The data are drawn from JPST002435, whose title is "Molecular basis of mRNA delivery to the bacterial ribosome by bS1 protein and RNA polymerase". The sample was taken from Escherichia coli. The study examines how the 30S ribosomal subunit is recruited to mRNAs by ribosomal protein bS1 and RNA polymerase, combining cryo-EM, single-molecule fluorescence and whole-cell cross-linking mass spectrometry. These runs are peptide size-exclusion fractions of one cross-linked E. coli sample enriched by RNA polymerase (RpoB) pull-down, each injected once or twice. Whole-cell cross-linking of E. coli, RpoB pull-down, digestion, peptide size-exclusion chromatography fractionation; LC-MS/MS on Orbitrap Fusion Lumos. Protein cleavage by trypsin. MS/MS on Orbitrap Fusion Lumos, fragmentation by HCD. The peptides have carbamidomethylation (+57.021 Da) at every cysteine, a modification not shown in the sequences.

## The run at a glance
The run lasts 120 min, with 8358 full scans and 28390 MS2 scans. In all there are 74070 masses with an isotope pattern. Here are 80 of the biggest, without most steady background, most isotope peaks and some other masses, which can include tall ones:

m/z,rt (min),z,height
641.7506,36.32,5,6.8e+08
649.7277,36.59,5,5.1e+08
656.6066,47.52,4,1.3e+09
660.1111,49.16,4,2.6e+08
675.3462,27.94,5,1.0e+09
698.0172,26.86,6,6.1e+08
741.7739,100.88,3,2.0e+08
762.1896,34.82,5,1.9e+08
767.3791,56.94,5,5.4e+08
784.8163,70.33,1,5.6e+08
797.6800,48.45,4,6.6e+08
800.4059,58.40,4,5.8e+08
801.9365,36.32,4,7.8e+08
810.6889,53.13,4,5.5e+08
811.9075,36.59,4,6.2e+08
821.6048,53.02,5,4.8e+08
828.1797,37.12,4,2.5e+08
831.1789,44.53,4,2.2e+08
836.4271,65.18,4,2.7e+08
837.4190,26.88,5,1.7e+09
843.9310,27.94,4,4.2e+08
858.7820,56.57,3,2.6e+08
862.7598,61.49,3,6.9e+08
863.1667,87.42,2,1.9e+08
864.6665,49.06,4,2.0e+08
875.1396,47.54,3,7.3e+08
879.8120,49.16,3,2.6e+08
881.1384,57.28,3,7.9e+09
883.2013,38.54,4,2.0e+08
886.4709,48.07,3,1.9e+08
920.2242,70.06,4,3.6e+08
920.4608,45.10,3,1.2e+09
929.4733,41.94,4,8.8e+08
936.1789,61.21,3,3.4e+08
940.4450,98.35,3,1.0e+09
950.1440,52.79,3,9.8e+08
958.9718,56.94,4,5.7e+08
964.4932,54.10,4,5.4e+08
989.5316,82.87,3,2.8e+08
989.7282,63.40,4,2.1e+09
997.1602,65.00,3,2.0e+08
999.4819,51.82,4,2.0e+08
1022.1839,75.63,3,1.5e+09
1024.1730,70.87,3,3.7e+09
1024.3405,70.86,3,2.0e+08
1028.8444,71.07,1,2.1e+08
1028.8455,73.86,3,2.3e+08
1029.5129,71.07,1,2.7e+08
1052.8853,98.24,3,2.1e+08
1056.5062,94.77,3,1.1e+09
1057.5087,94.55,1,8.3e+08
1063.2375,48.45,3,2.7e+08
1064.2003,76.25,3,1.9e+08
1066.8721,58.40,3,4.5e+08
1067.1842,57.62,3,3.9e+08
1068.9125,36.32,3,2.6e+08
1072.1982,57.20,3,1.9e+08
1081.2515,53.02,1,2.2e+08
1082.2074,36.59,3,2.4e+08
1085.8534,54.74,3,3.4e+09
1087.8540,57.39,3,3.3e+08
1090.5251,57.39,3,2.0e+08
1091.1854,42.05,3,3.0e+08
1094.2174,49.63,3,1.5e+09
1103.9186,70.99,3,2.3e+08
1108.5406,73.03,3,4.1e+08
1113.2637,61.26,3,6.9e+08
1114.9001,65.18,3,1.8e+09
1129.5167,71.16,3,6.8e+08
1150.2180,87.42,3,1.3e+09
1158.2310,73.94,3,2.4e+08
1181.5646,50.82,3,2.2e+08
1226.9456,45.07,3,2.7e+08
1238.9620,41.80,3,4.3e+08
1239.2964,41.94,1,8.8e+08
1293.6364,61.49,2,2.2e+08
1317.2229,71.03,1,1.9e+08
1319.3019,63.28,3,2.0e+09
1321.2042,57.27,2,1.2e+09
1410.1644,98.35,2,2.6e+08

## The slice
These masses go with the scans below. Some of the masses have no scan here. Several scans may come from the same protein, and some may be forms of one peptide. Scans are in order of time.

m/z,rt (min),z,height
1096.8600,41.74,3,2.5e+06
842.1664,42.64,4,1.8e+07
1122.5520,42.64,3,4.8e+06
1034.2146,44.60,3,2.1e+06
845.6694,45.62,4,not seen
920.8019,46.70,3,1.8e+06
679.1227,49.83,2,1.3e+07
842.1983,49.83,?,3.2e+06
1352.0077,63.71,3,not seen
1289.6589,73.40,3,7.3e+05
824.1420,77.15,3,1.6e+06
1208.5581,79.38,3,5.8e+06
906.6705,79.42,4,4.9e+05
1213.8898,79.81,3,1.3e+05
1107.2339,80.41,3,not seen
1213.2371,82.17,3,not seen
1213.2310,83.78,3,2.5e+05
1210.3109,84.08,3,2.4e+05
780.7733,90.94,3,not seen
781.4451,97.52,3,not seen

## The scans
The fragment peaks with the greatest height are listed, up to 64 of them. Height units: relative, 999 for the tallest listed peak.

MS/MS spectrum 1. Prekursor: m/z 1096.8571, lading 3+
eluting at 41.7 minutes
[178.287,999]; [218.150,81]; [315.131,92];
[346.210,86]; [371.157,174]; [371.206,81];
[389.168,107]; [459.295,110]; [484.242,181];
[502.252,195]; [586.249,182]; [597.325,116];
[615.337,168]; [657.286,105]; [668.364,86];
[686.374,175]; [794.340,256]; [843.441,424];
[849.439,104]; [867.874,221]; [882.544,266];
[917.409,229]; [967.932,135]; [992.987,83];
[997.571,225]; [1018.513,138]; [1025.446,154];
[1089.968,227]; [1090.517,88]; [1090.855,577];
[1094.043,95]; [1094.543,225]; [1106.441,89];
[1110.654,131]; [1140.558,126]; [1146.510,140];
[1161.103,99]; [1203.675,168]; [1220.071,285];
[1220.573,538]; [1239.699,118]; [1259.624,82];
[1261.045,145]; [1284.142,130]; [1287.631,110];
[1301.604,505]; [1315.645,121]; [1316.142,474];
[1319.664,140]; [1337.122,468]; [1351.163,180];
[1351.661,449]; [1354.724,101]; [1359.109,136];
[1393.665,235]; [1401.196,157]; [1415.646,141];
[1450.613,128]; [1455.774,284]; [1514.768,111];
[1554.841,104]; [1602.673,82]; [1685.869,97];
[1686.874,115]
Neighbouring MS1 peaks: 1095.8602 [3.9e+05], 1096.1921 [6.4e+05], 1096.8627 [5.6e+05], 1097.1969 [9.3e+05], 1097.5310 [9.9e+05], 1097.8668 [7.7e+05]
ID: [Gln->pyro-Glu]-QALENGDEEHGTSVHFVTDELDGGPVILQAK (prob. 90%)
Protein: Phosphoribosylglycinamide formyltransferase (purN, P08179)
Fragment matches:
218.150,y2
346.210,y3
459.295,y4
882.544,y9
997.571,y10
1110.654,y11
1239.699,y12
1354.724,y13
1455.774,y14
1554.841,y15
1106.441,b10
1450.613,b14
794.340,b15^2
867.874,b16^2
917.409,b17^2
967.932,b18^2
1025.446,b19^2
1089.968,b20^2
1146.510,b21^2
1261.045,b24^2
1359.109,b26^2
1415.646,b27^2
1090.855,precursor-H2O^3

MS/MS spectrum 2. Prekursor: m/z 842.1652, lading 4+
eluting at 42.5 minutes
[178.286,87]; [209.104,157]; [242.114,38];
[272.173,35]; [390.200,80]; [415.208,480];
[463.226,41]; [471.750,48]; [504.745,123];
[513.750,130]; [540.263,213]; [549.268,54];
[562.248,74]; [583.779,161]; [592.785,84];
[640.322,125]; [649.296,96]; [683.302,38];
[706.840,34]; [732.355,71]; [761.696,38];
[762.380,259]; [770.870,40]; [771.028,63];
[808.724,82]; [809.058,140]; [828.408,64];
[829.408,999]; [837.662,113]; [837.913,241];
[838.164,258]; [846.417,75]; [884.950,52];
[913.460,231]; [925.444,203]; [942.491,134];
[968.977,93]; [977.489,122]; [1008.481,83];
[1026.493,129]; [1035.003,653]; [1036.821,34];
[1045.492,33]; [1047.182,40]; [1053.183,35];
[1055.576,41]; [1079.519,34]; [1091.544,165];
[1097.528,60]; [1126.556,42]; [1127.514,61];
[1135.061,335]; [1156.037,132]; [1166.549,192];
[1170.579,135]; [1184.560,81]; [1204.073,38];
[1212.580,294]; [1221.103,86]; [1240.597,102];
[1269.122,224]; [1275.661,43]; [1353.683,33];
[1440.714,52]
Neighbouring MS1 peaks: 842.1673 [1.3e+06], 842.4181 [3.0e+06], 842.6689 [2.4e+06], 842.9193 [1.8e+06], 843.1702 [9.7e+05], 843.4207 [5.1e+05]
ID: AHPDVELYTASIDQGLNEHGYIIPGLGDAGDK (prob. 99%)
Protein: Uracil phosphoribosyltransferase (upp, P0A8F2)
Fragment matches:
390.200,y4
562.248,y6
732.355,y8
829.408,y9
415.208,y9^2
942.491,y10
471.750,y10^2
1055.576,y11
1275.661,y13
828.408,y16^2
884.950,y17^2
913.460,y18^2
977.489,y19^2
1035.003,y20^2
1091.544,y21^2
1135.061,y22^2
1170.579,y23^2
1221.103,y24^2
1053.183,y30^3
209.104,b2
649.296,b6
762.380,b7
925.444,b8
463.226,b8^2
1026.493,b9
513.750,b9^2
1097.528,b10
549.268,b10^2
1184.560,b11
592.785,b11^2
706.840,b13^2
770.870,b14^2
1156.037,b21^2
771.028,b21^3
1212.580,b22^2
808.724,b22^3
1269.122,b23^2
846.417,b23^3
968.977,y19-NH3^2
1126.556,y22-NH3^2
1008.481,b9-H2O
504.745,b9-H2O^2
1079.519,b10-H2O
540.263,b10-H2O^2
1166.549,b11-H2O
583.779,b11-H2O^2
640.322,b12-H2O^2
1204.073,b22-NH3^2
837.662,precursor-H2O^4
837.913,precursor-NH3^4
809.058,b22^3 13C
838.164,precursor-NH3^4 13C

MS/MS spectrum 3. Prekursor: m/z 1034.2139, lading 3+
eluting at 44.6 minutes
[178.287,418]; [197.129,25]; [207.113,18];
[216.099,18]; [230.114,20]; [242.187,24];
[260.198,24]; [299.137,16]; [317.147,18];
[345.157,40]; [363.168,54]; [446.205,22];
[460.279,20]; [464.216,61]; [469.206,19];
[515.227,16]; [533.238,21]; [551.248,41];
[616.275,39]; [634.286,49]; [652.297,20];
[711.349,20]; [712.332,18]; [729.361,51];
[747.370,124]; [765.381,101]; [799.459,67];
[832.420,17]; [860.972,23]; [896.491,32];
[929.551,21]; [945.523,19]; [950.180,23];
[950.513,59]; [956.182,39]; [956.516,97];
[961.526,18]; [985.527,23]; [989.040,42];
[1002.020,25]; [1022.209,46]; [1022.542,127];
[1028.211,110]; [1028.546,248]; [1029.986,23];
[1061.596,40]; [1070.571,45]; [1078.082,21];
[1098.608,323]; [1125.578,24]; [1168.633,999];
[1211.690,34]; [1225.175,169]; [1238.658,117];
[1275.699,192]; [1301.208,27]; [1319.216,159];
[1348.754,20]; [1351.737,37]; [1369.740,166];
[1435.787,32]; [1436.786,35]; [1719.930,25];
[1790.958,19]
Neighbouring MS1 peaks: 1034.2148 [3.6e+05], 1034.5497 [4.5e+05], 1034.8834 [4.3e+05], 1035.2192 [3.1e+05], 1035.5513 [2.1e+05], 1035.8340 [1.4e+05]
ID: FSQTSTLPVYSVAGQVSHIPTTPELAELK (prob. 99%)
Protein: tRNA 5-methylaminomethyl-2-thiouridine biosynthesis bifunctional protein MnmC (mnmC, P77182)
Fragment matches:
260.198,y2
460.279,y4
799.459,y7
1098.608,y10
1211.690,y11
1348.754,y12
1435.787,y13
1719.930,y16
1790.958,y17
945.523,y18^2
989.040,y19^2
1070.571,y20^2
1168.633,y22^2
1225.175,y23^2
1275.699,y24^2
1319.216,y25^2
1369.740,y26^2
956.182,y27^3
363.168,b3
464.216,b4
551.248,b5
652.297,b6
765.381,b7
1002.020,b19^2
242.187,y2-H2O
345.157,b3-H2O
446.205,b4-H2O
533.238,b5-H2O
634.286,b6-H2O
747.370,b7-H2O
207.113,a2
1028.211,precursor-H2O^3
1028.546,precursor-NH3^3
197.129,int. PV
216.099,int. SQ
230.114,int. QT
299.137,int. SQT-H2O
317.147,int. SQT
956.516,y27^3 13C
1436.786,y13 13C

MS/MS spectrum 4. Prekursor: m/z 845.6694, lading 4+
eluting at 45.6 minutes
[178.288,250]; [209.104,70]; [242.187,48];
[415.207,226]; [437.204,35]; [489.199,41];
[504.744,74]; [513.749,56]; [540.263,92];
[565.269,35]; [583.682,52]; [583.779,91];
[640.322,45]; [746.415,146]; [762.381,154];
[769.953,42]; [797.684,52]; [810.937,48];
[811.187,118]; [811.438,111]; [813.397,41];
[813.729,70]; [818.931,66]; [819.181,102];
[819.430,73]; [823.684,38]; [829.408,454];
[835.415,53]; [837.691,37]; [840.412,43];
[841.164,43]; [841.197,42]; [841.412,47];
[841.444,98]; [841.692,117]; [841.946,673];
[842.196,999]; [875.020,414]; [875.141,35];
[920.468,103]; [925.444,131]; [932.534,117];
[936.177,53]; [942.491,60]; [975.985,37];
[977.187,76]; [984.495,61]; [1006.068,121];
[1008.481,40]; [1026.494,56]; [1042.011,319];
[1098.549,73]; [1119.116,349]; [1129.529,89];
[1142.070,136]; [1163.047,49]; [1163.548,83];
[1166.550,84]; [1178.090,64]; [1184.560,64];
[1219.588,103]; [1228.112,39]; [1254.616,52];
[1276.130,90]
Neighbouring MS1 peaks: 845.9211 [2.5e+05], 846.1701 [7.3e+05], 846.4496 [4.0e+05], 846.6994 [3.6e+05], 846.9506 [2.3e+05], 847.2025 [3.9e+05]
ID: AHPDVELYTASIDQGLNE[Methyl]HGYIIPGLGDAGDK (prob. 35%)
Protein: Uracil phosphoribosyltransferase (upp, P0A8F2), if the peptide is right
Fragment matches:
829.408,y9
415.207,y9^2
942.491,y10
835.415,y16^2
920.468,y18^2
984.495,y19^2
1042.011,y20^2
1098.549,y21^2
1142.070,y22^2
1228.112,y24^2
209.104,b2
762.381,b7
925.444,b8
1026.494,b9
513.749,b9^2
1184.560,b11
1163.047,b21^2
1219.588,b22^2
813.397,b22^3
1276.130,b23^2
975.985,y19-NH3^2
1008.481,b9-H2O
504.744,b9-H2O^2
540.263,b10-H2O^2
1166.550,b11-H2O
583.779,b11-H2O^2
640.322,b12-H2O^2
841.164,precursor-H2O^4
841.412,precursor-NH3^4
813.729,b22^3 13C
1163.548,b21^2 13C

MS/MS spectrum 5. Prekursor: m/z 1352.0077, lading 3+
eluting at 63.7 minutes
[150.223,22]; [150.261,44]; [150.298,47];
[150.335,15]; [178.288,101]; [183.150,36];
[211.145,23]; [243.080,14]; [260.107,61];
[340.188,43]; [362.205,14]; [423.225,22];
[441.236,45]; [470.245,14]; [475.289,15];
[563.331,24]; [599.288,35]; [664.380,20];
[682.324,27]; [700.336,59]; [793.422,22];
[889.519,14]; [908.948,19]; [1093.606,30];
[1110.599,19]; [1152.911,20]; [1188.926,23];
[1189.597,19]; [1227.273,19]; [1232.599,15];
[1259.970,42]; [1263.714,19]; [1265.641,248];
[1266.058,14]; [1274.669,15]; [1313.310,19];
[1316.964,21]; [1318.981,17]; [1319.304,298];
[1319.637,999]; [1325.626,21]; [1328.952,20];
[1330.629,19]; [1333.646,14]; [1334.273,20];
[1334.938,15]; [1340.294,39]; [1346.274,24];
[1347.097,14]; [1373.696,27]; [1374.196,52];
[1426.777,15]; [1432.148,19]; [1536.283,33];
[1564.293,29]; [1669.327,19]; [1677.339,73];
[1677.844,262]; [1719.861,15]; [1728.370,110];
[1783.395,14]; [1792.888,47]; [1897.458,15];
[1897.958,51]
ID: unassigned

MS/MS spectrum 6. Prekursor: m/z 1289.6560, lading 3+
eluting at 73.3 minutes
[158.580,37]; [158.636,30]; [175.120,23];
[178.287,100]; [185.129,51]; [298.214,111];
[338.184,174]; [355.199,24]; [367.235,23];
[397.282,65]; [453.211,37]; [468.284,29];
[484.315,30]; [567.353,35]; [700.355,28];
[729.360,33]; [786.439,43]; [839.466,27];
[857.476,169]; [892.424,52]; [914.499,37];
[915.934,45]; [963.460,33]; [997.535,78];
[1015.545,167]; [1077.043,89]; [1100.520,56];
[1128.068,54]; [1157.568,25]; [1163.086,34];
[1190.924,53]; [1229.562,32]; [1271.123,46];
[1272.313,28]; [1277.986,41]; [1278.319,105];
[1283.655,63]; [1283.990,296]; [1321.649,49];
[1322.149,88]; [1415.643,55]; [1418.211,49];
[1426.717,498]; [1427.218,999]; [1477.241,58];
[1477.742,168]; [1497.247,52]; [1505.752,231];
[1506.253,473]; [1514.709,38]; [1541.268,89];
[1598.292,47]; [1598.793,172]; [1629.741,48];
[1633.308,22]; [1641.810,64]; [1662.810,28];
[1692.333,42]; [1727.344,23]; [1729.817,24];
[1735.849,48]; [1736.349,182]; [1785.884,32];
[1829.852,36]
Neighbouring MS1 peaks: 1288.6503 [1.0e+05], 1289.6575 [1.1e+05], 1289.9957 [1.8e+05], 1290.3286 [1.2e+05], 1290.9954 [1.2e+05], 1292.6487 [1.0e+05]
ID: LAIVSTSNAGTPLTTDATPLLTVDVWEHAYYIDYR (prob. 99%)
Protein: Superoxide dismutase [Fe] (sodB, P0AGD5)
Fragment matches:
175.120,y1
338.184,y2
453.211,y3
729.360,y5
892.424,y6
963.460,y7
1100.520,y8
1229.562,y9
1415.643,y10
1514.709,y11
1629.741,y12
1829.852,y14
1077.043,y17^2
1163.086,y19^2
1271.123,y21^2
1321.649,y22^2
1426.717,y24^2
1477.241,y25^2
1505.752,y26^2
1541.268,y27^2
1598.292,y28^2
1641.810,y29^2
1692.333,y30^2
1735.849,y31^2
185.129,b2
298.214,b3
397.282,b4
484.315,b5
786.439,b8
857.476,b9
914.499,b10
1015.545,b11
1418.211,y24-NH3^2
1497.247,y26-NH3^2
1633.308,y29-NH3^2
1727.344,y31-NH3^2
567.353,b6-H2O
839.466,b9-H2O
997.535,b11-H2O
1283.655,precursor-H2O^3
1283.990,precursor-NH3^3
1322.149,y22^2 13C
1427.218,y24^2 13C
1477.742,y25^2 13C
1506.253,y26^2 13C
1598.793,y28^2 13C
1736.349,y31^2 13C

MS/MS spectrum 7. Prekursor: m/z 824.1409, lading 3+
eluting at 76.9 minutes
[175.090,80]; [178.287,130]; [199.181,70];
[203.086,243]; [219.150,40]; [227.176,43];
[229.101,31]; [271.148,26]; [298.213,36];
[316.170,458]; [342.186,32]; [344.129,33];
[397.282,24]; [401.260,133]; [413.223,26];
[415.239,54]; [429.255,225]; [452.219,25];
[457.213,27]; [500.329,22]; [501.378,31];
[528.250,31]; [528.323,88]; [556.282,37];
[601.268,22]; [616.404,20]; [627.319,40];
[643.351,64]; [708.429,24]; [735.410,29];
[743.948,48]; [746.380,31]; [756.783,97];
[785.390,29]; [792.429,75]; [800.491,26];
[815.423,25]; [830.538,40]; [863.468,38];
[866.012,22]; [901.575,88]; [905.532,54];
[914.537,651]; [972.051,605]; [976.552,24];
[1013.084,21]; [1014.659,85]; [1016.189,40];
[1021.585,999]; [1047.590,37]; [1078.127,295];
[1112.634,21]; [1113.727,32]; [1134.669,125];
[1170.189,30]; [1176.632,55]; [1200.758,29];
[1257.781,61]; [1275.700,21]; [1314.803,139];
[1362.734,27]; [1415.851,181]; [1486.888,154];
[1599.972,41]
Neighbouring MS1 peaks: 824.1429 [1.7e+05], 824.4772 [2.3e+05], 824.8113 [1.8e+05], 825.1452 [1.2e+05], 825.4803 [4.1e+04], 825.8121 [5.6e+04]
ID: MALIVDPMLATGGSVIATIDLLKK (prob. 99%)
Protein: Uracil phosphoribosyltransferase (upp, P0A8F2)
Fragment matches:
501.378,y4
616.404,y5
830.538,y7
901.575,y8
1014.659,y9
1113.727,y10
1200.758,y11
1257.781,y12
1314.803,y13
1415.851,y14
708.429,y14^2
1486.888,y15
743.948,y15^2
1599.972,y16
800.491,y16^2
866.012,y17^2
914.537,y18^2
972.051,y19^2
1021.585,y20^2
1078.127,y21^2
1134.669,y22^2
756.783,y22^3
1170.189,y23^2
203.086,b2
316.170,b3
429.255,b4
528.323,b5
643.351,b6
905.532,y18-H2O^2
175.090,a2
401.260,a4
500.329,a5
199.181,int. LI-CO
227.176,int. LI
229.101,int. PM
298.213,int. ALI
342.186,int. PML
344.129,int. DPM
397.282,int. ALIV
413.223,int. PMLA
457.213,int. DPML

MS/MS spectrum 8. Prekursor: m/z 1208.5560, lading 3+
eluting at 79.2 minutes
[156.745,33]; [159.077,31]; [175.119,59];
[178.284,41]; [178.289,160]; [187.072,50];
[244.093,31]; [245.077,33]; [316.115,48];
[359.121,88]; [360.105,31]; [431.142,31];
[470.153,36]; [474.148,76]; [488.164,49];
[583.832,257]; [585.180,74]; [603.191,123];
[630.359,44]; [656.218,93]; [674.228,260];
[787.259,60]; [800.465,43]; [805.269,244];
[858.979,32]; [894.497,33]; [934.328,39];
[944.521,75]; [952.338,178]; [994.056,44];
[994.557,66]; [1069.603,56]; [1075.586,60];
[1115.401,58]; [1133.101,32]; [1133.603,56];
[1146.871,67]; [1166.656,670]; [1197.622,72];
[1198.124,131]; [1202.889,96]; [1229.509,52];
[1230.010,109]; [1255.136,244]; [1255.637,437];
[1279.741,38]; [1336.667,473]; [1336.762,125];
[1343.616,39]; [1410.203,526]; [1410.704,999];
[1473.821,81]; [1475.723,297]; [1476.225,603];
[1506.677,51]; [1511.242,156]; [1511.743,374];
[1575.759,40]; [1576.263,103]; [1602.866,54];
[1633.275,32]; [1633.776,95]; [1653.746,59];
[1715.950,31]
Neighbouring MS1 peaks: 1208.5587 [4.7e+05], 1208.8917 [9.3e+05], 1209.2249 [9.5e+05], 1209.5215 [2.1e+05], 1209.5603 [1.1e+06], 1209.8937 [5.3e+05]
ID: DAGDDEAMFYDEDYVTALEHGLPPTAGLGIGIDR (prob. 99%)
Protein: Lysine--tRNA ligase (lysS, Q8XD57)
Fragment matches:
175.119,y1
630.359,y6
800.465,y8
1069.603,y11
1166.656,y12
583.832,y12^2
1279.741,y13
1336.762,y14
1473.821,y15
1602.866,y16
1715.950,y17
944.521,y19^2
994.056,y20^2
1075.586,y21^2
1133.101,y22^2
1197.622,y23^2
1255.136,y24^2
1336.667,y25^2
1410.203,y26^2
1475.723,y27^2
1511.242,y28^2
1575.759,y29^2
1633.275,y30^2
187.072,b2
244.093,b3
359.121,b4
474.148,b5
603.191,b6
674.228,b7
805.269,b8
952.338,b9
1115.401,b10
1229.509,b22^2
585.180,b6-H2O
656.218,b7-H2O
787.259,b8-H2O
934.328,b9-H2O
159.077,a2
1202.889,precursor-NH3^3
245.077,int. DE
316.115,int. DEA
360.105,int. DDE
431.142,int. DDEA
994.557,y20^2 13C
1133.603,y22^2 13C
1198.124,y23^2 13C
1230.010,b22^2 13C
1255.637,y24^2 13C
1410.704,y26^2 13C
1476.225,y27^2 13C
1511.743,y28^2 13C
1576.263,y29^2 13C
1633.776,y30^2 13C

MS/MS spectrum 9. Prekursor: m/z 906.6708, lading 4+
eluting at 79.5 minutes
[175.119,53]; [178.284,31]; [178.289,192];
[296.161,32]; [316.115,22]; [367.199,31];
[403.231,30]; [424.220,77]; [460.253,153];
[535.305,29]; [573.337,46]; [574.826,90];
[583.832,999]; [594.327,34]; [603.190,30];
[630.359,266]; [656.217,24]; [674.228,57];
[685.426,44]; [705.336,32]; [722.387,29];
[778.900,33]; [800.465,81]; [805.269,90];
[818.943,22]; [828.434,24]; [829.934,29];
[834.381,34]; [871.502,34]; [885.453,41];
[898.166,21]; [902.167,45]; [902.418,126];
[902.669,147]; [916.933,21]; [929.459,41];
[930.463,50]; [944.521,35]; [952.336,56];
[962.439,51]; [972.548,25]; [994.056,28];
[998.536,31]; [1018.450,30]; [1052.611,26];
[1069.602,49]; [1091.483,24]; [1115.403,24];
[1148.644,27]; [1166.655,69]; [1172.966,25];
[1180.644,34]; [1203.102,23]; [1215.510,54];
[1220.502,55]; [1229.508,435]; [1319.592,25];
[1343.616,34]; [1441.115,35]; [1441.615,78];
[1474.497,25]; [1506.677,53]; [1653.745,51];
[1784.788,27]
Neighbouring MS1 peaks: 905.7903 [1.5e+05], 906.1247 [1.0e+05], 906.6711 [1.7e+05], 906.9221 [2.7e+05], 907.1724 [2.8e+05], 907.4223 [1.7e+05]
The same neutral mass as scan 8, at another charge and at about the same time. Recurring here: scan 8's y1, y6, y8, y11, y12, y12^2, y19^2 and y20^2.
ID: DAGDDEAMFYDEDYVTALEHGLPPTAGLGIGIDR (prob. 99%)
Protein: Lysine--tRNA ligase (lysS, Q8XD57)
Fragment matches:
175.119,y1
403.231,y3
460.253,y4
573.337,y5
630.359,y6
800.465,y8
871.502,y9
972.548,y10
1069.602,y11
535.305,y11^2
1166.655,y12
583.832,y12^2
944.521,y19^2
994.056,y20^2
603.190,b6
674.228,b7
805.269,b8
952.336,b9
1115.403,b10
1474.497,b13
1172.966,b21^2
1229.508,b22^2
1441.115,b27^2
1148.644,y12-H2O
574.826,y12-H2O^2
656.217,b7-H2O
1220.502,b22-H2O^2
902.167,precursor-H2O^4
902.418,precursor-NH3^4
296.161,int. PPT
316.115,int. DEA
367.199,int. PPTA
424.220,int. PPTAG
902.669,precursor-NH3^4 13C
1441.615,b27^2 13C

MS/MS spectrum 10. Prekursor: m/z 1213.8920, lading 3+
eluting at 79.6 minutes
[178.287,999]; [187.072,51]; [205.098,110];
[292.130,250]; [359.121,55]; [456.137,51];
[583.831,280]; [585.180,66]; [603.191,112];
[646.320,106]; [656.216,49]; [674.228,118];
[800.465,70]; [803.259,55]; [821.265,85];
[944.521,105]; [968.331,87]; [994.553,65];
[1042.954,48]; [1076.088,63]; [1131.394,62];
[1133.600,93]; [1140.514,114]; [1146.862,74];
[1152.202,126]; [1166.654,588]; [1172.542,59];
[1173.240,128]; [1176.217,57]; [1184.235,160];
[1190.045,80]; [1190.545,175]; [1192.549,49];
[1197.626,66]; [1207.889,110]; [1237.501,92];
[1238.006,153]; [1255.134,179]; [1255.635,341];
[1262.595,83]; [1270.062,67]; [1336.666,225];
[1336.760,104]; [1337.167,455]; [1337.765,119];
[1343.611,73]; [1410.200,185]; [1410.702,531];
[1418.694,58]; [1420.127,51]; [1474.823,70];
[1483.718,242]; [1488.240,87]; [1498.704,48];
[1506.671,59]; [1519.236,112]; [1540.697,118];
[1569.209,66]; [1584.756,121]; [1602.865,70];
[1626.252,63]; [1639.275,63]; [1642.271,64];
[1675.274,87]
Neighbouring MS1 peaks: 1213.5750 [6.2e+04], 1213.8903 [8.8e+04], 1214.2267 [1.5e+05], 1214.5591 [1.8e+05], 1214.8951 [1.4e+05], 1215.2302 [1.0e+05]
Compared with scan 9, this peptide measures about 16.00 Da heavier. Recurring here: that scan's b6, b7, y8, y12, y12^2 and y19^2. Moved by the same mass, divided by the ion's charge: that scan's b8 to 821.265, b9 to 968.331, b10 to 1131.394, b22^2 to 1237.501.
ID: DAGDDEAM[Oxidation]FYDEDYVTALEHGLPPTAGLGIGIDR (prob. 90%)
Protein: Lysine--tRNA ligase (lysS, Q8XD57)
Fragment matches:
800.465,y8
1166.654,y12
583.831,y12^2
1336.760,y14
1602.865,y16
944.521,y19^2
1197.626,y23^2
1255.134,y24^2
1336.666,y25^2
1410.200,y26^2
1483.718,y27^2
1519.236,y28^2
187.072,b2
359.121,b4
603.191,b6
674.228,b7
821.265,b8
968.331,b9
1131.394,b10
1237.501,b22^2
456.137,b5-H2O
585.180,b6-H2O
656.216,b7-H2O
803.259,b8-H2O
1192.549,precursor-CH4SO^3
1207.889,precursor-H2O^3
1238.006,b22^2 13C
1255.635,y24^2 13C
1337.167,y25^2 13C
1337.765,y14 13C
1410.702,y26^2 13C

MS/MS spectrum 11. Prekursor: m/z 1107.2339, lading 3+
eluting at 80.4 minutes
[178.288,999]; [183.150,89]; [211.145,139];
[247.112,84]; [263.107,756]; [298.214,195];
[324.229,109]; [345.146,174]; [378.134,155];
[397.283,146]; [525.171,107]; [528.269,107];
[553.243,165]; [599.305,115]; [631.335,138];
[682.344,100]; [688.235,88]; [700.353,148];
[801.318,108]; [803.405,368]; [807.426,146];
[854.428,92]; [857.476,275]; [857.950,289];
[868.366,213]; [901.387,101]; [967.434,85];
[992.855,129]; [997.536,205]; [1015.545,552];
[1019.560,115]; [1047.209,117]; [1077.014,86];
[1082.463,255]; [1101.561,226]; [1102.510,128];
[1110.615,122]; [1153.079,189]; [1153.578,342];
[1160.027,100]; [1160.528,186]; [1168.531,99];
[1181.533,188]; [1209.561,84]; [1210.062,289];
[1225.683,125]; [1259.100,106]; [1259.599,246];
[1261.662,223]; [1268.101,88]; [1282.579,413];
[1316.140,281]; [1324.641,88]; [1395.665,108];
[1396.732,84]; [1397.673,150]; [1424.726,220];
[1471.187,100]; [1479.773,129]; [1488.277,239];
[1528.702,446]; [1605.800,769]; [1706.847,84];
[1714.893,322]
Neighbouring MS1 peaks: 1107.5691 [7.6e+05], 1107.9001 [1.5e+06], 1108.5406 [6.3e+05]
Relative to scan 6, this peptide measures about 547.27 Da lighter. The peaks in common include scan 6's b3, b4, b9 and b11. Shifted by that mass: that scan's y8 to 553.243 (y4 here), y10 to 868.366 (y6 here), y11 to 967.434 (y7 here), y12 to 1082.463 (y8 here), y14 to 1282.579 (y10 here).
ID: LAIVSTSNAGTPLTTDATPLLTVDVWEHAYY (prob. 99%)
Protein: Superoxide dismutase [Fe] (sodB, P0AGD5)
Fragment matches:
345.146,y2
553.243,y4
868.366,y6
967.434,y7
1082.463,y8
1181.533,y9
1282.579,y10
1395.665,y11
1605.800,y13
803.405,y13^2
1706.847,y14
1153.079,y20^2
1324.641,y24^2
298.214,b3
397.283,b4
857.476,b9
1015.545,b11
1225.683,b13
1714.893,b18
1488.277,b29^2
1316.140,y24-NH3^2
997.536,b11-H2O
1479.773,b29-NH3^2
1101.561,precursor-NH3^3
183.150,int. PL-CO
211.145,int. PL
324.229,int. PLL
528.269,int. PLTTD
599.305,int. PLTTDA
1153.578,y20^2 13C

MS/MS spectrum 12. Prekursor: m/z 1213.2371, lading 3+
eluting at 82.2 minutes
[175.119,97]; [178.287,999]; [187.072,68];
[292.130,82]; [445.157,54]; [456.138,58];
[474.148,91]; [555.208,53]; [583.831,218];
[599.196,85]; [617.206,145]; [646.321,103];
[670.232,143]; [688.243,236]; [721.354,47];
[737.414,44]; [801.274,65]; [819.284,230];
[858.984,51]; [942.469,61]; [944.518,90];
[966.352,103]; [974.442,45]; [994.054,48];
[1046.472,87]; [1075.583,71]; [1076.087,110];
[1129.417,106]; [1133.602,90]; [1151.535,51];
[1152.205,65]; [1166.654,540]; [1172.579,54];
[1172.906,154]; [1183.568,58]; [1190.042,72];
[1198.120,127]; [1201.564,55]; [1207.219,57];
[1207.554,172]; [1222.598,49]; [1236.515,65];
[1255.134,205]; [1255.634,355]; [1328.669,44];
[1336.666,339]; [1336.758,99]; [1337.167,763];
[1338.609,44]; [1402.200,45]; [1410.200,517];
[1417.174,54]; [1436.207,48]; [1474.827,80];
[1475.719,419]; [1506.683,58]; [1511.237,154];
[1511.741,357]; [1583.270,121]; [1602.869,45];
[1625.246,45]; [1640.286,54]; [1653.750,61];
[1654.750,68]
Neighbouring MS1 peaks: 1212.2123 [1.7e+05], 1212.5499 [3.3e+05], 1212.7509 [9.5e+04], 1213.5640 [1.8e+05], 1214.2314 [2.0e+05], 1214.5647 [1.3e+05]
ID: DAGDDE[Methyl]AMFYDEDYVTALEHGLPPTAGLGIGIDR (prob. 40%)
Protein: Lysine--tRNA ligase (lysS, Q8XD57), if the peptide is right
Fragment matches:
175.119,y1
1166.654,y12
583.831,y12^2
1336.758,y14
737.414,y15^2
1602.869,y16
944.518,y19^2
994.054,y20^2
1075.583,y21^2
1255.134,y24^2
1336.666,y25^2
1410.200,y26^2
1475.719,y27^2
1511.237,y28^2
1640.286,y30^2
187.072,b2
474.148,b5
617.206,b6
688.243,b7
819.284,b8
966.352,b9
1129.417,b10
1236.515,b22^2
456.138,b5-H2O
599.196,b6-H2O
670.232,b7-H2O
801.274,b8-H2O
1207.219,precursor-H2O^3
1207.554,precursor-NH3^3
445.157,int. DDE[Methyl]A
555.208,int. FYDE
1076.087,y21^2 13C
1255.634,y24^2 13C
1337.167,y25^2 13C
1511.741,y28^2 13C

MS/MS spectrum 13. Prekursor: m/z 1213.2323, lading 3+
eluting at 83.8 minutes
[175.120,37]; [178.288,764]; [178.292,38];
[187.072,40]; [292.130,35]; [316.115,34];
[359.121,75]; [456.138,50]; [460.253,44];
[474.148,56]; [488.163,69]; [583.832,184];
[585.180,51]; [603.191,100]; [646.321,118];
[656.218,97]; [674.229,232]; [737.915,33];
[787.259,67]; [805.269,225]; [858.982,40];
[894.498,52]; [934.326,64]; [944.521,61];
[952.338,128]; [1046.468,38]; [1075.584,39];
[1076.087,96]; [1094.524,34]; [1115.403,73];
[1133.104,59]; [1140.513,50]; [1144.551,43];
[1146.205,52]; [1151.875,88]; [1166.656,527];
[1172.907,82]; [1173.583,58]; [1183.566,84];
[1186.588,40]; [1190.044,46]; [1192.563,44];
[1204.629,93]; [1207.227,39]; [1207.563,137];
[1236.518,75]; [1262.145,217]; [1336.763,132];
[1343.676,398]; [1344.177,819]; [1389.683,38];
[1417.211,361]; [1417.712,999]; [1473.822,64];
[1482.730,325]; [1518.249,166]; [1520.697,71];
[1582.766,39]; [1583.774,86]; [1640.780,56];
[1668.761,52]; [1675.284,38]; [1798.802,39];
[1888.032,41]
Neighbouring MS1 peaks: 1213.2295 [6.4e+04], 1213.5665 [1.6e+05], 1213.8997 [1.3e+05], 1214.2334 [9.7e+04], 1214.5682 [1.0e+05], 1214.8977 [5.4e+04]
Relative to scan 9, this peptide measures about 14.02 Da heavier. Shared peaks include scan 9's b8, b9, b10, y1, y4, y12, y12^2 and y19^2. Shifted by that mass, divided by the ion's charge: that scan's b22^2 to 1236.518.
ID: DAGDDEAMFYDE[Methyl]DYVTALEHGLPPTAGLGIGIDR (prob. 85%)
Protein: Lysine--tRNA ligase (lysS, Q8XD57)
Fragment matches:
175.120,y1
460.253,y4
1166.656,y12
583.832,y12^2
1336.763,y14
1473.822,y15
1888.032,y19
944.521,y19^2
1075.584,y21^2
1133.104,y22^2
1204.629,y23^2
1262.145,y24^2
1343.676,y25^2
1417.211,y26^2
1482.730,y27^2
1518.249,y28^2
1582.766,y29^2
187.072,b2
359.121,b4
474.148,b5
603.191,b6
674.229,b7
805.269,b8
952.338,b9
1115.403,b10
1236.518,b22^2
456.138,b5-H2O
585.180,b6-H2O
656.218,b7-H2O
787.259,b8-H2O
934.326,b9-H2O
1207.227,precursor-H2O^3
1207.563,precursor-NH3^3
316.115,int. DEA
1076.087,y21^2 13C
1344.177,y25^2 13C
1417.712,y26^2 13C

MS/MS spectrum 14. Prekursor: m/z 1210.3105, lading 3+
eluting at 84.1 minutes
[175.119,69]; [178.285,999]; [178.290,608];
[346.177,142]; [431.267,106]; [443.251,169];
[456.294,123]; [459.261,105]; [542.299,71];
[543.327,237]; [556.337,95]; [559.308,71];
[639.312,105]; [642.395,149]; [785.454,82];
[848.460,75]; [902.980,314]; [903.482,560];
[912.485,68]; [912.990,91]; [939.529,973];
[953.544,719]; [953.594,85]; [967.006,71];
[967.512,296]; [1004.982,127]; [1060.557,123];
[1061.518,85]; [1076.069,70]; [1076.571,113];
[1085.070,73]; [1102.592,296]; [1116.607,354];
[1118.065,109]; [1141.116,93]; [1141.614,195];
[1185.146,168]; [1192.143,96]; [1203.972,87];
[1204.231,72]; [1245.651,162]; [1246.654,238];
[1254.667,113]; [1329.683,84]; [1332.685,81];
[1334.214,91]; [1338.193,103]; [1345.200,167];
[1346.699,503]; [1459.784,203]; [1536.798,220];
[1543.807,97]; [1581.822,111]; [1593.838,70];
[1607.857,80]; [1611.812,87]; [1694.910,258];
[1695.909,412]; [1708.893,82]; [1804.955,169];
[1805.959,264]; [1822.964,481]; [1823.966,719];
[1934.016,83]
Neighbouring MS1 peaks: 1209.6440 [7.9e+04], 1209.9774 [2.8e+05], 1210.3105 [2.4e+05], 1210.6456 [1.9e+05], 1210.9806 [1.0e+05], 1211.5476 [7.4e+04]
ID: IVTEIFEEVAEAHLIQP[Oxidation]TFITEYPAEVSPLAR (prob. 35%)
Protein: Lysine--tRNA ligase (lysS, Q8XD57), if the peptide is right
Fragment matches:
175.119,y1
456.294,y4
543.327,y5
642.395,y6
939.529,y9
1102.592,y10
1332.685,y12
1593.838,y28^2
443.251,b4
556.337,b5
1060.557,b9
1581.822,b14
1694.910,b15
1822.964,b16
1804.955,b16-H2O
902.980,b16-H2O^2
903.482,b16-NH3^2
1695.909,b15 13C
1805.959,b16-H2O 13C
1823.966,b16 13C

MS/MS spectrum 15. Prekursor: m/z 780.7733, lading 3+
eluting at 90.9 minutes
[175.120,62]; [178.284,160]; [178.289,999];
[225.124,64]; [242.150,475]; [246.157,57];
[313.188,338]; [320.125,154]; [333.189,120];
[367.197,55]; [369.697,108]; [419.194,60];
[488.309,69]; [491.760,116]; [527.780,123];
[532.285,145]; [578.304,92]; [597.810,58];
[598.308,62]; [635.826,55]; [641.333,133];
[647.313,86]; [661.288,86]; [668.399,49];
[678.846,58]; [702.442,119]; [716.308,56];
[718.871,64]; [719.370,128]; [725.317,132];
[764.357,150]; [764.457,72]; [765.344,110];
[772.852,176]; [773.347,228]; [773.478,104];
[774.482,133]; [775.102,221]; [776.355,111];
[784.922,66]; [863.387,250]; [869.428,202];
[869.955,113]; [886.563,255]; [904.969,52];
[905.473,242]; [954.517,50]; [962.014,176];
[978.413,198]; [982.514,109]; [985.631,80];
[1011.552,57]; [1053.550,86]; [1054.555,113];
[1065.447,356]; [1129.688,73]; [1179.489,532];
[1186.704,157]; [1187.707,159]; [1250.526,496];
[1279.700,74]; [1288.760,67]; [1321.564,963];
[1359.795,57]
ID: M[Oxidation]ALIVD[Dehydrated]PMLATGGSVIATIDLLK (prob. 80%)
Protein: Uracil phosphoribosyltransferase (upp, P0A8F2), if the peptide is right
Fragment matches:
488.309,y4
702.442,y6
773.478,y7
886.563,y8
985.631,y9
1129.688,y11
1186.704,y12
641.333,b6
869.428,b8
982.514,b9
1053.550,b10
954.517,a9
775.102,precursor-NH3^3
1054.555,b10 13C
1187.707,y12 13C

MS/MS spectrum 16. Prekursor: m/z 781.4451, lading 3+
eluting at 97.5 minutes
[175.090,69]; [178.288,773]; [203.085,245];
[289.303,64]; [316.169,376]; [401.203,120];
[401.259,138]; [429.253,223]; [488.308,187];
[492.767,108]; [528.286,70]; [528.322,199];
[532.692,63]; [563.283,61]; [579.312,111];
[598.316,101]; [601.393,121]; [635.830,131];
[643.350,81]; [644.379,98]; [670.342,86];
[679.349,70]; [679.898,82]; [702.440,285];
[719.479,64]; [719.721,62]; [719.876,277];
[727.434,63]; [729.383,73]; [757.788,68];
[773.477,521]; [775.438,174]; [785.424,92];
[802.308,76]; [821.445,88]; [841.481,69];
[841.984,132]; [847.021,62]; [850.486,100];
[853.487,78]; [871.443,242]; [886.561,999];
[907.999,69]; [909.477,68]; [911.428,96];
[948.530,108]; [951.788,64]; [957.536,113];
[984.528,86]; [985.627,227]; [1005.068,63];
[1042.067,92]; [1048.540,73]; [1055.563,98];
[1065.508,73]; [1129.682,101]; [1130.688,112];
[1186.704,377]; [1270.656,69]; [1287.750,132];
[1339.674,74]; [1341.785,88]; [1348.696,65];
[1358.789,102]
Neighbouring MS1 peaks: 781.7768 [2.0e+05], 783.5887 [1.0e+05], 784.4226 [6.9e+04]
Against scan 7, this peptide measures about 128.09 Da lighter. Shared peaks include scan 7's b2, b3, b4, b5 and b6. Shifted by that mass: that scan's y5 to 488.308 (y4 here), y7 to 702.440 (y6 here), y8 to 773.477 (y7 here), y9 to 886.561 (y8 here), y10 to 985.627 (y9 here).
ID: MALIVDPMLATGGSVIATIDLLK (prob. 99%)
Protein: Uracil phosphoribosyltransferase (upp, P0A8F2)
Fragment matches:
488.308,y4
601.393,y5
702.440,y6
773.477,y7
886.561,y8
985.627,y9
1129.682,y11
1186.704,y12
1287.750,y13
644.379,y13^2
1358.789,y14
679.898,y14^2
850.486,y17^2
907.999,y18^2
957.536,y19^2
203.085,b2
316.169,b3
429.253,b4
528.322,b5
643.350,b6
871.443,b8
984.528,b9
1055.563,b10
1270.656,b13
727.434,y15-H2O^2
841.481,y17-H2O^2
948.530,y19-H2O^2
1005.068,y20-H2O^2
1339.674,b14-H2O
175.090,a2
401.259,a4
775.438,precursor-H2O^3
401.203,int. ATID
841.984,y17-H2O^2 13C
1130.688,y11 13C

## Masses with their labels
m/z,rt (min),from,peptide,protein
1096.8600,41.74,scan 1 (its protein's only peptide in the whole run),[Gln->pyro-Glu]-QALENGDEEHGTSVHFVTDELDGGPVILQAK,purN (rests on one peptide)
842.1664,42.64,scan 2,AHPDVELYTASIDQGLNEHGYIIPGLGDAGDK,upp
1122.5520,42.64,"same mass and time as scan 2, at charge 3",AHPDVELYTASIDQGLNEHGYIIPGLGDAGDK,upp
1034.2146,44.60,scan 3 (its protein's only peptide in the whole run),FSQTSTLPVYSVAGQVSHIPTTPELAELK,mnmC (rests on one peptide)
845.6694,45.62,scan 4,AHPDVELYTASIDQGLNE[Methyl]HGYIIPGLGDAGDK (only a guess),"upp, if the peptide is right"
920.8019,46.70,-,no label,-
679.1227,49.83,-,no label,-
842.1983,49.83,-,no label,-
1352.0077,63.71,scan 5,no label,-
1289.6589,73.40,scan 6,LAIVSTSNAGTPLTTDATPLLTVDVWEHAYYIDYR,sodB
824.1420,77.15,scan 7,MALIVDPMLATGGSVIATIDLLKK,upp
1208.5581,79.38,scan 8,DAGDDEAMFYDEDYVTALEHGLPPTAGLGIGIDR,lysS
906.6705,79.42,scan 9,DAGDDEAMFYDEDYVTALEHGLPPTAGLGIGIDR,lysS
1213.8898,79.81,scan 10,DAGDDEAM[Oxidation]FYDEDYVTALEHGLPPTAGLGIGIDR,lysS
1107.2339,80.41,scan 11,LAIVSTSNAGTPLTTDATPLLTVDVWEHAYY,sodB
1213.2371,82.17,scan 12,DAGDDE[Methyl]AMFYDEDYVTALEHGLPPTAGLGIGIDR (only a guess),"lysS, if the peptide is right"
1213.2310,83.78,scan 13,DAGDDEAMFYDE[Methyl]DYVTALEHGLPPTAGLGIGIDR,lysS
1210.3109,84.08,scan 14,IVTEIFEEVAEAHLIQP[Oxidation]TFITEYPAEVSPLAR (only a guess),"lysS, if the peptide is right"
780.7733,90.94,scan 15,M[Oxidation]ALIVD[Dehydrated]PMLATGGSVIATIDLLK (uncertain),"upp, if the peptide is right"
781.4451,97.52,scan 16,MALIVDPMLATGGSVIATIDLLK,upp

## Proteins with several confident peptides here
- Scans 2, 7 and 16: 3 peptides of Uracil phosphoribosyltransferase (upp, P0A8F2). These scans cover residues 125-148 and 172-203 of its 208 residues. Scans 4 and 15 may belong here too.
- Scans 6 and 11: 2 peptides of Superoxide dismutase [Fe] (sodB, P0AGD5). These scans cover residues 134-168 of its 193 residues.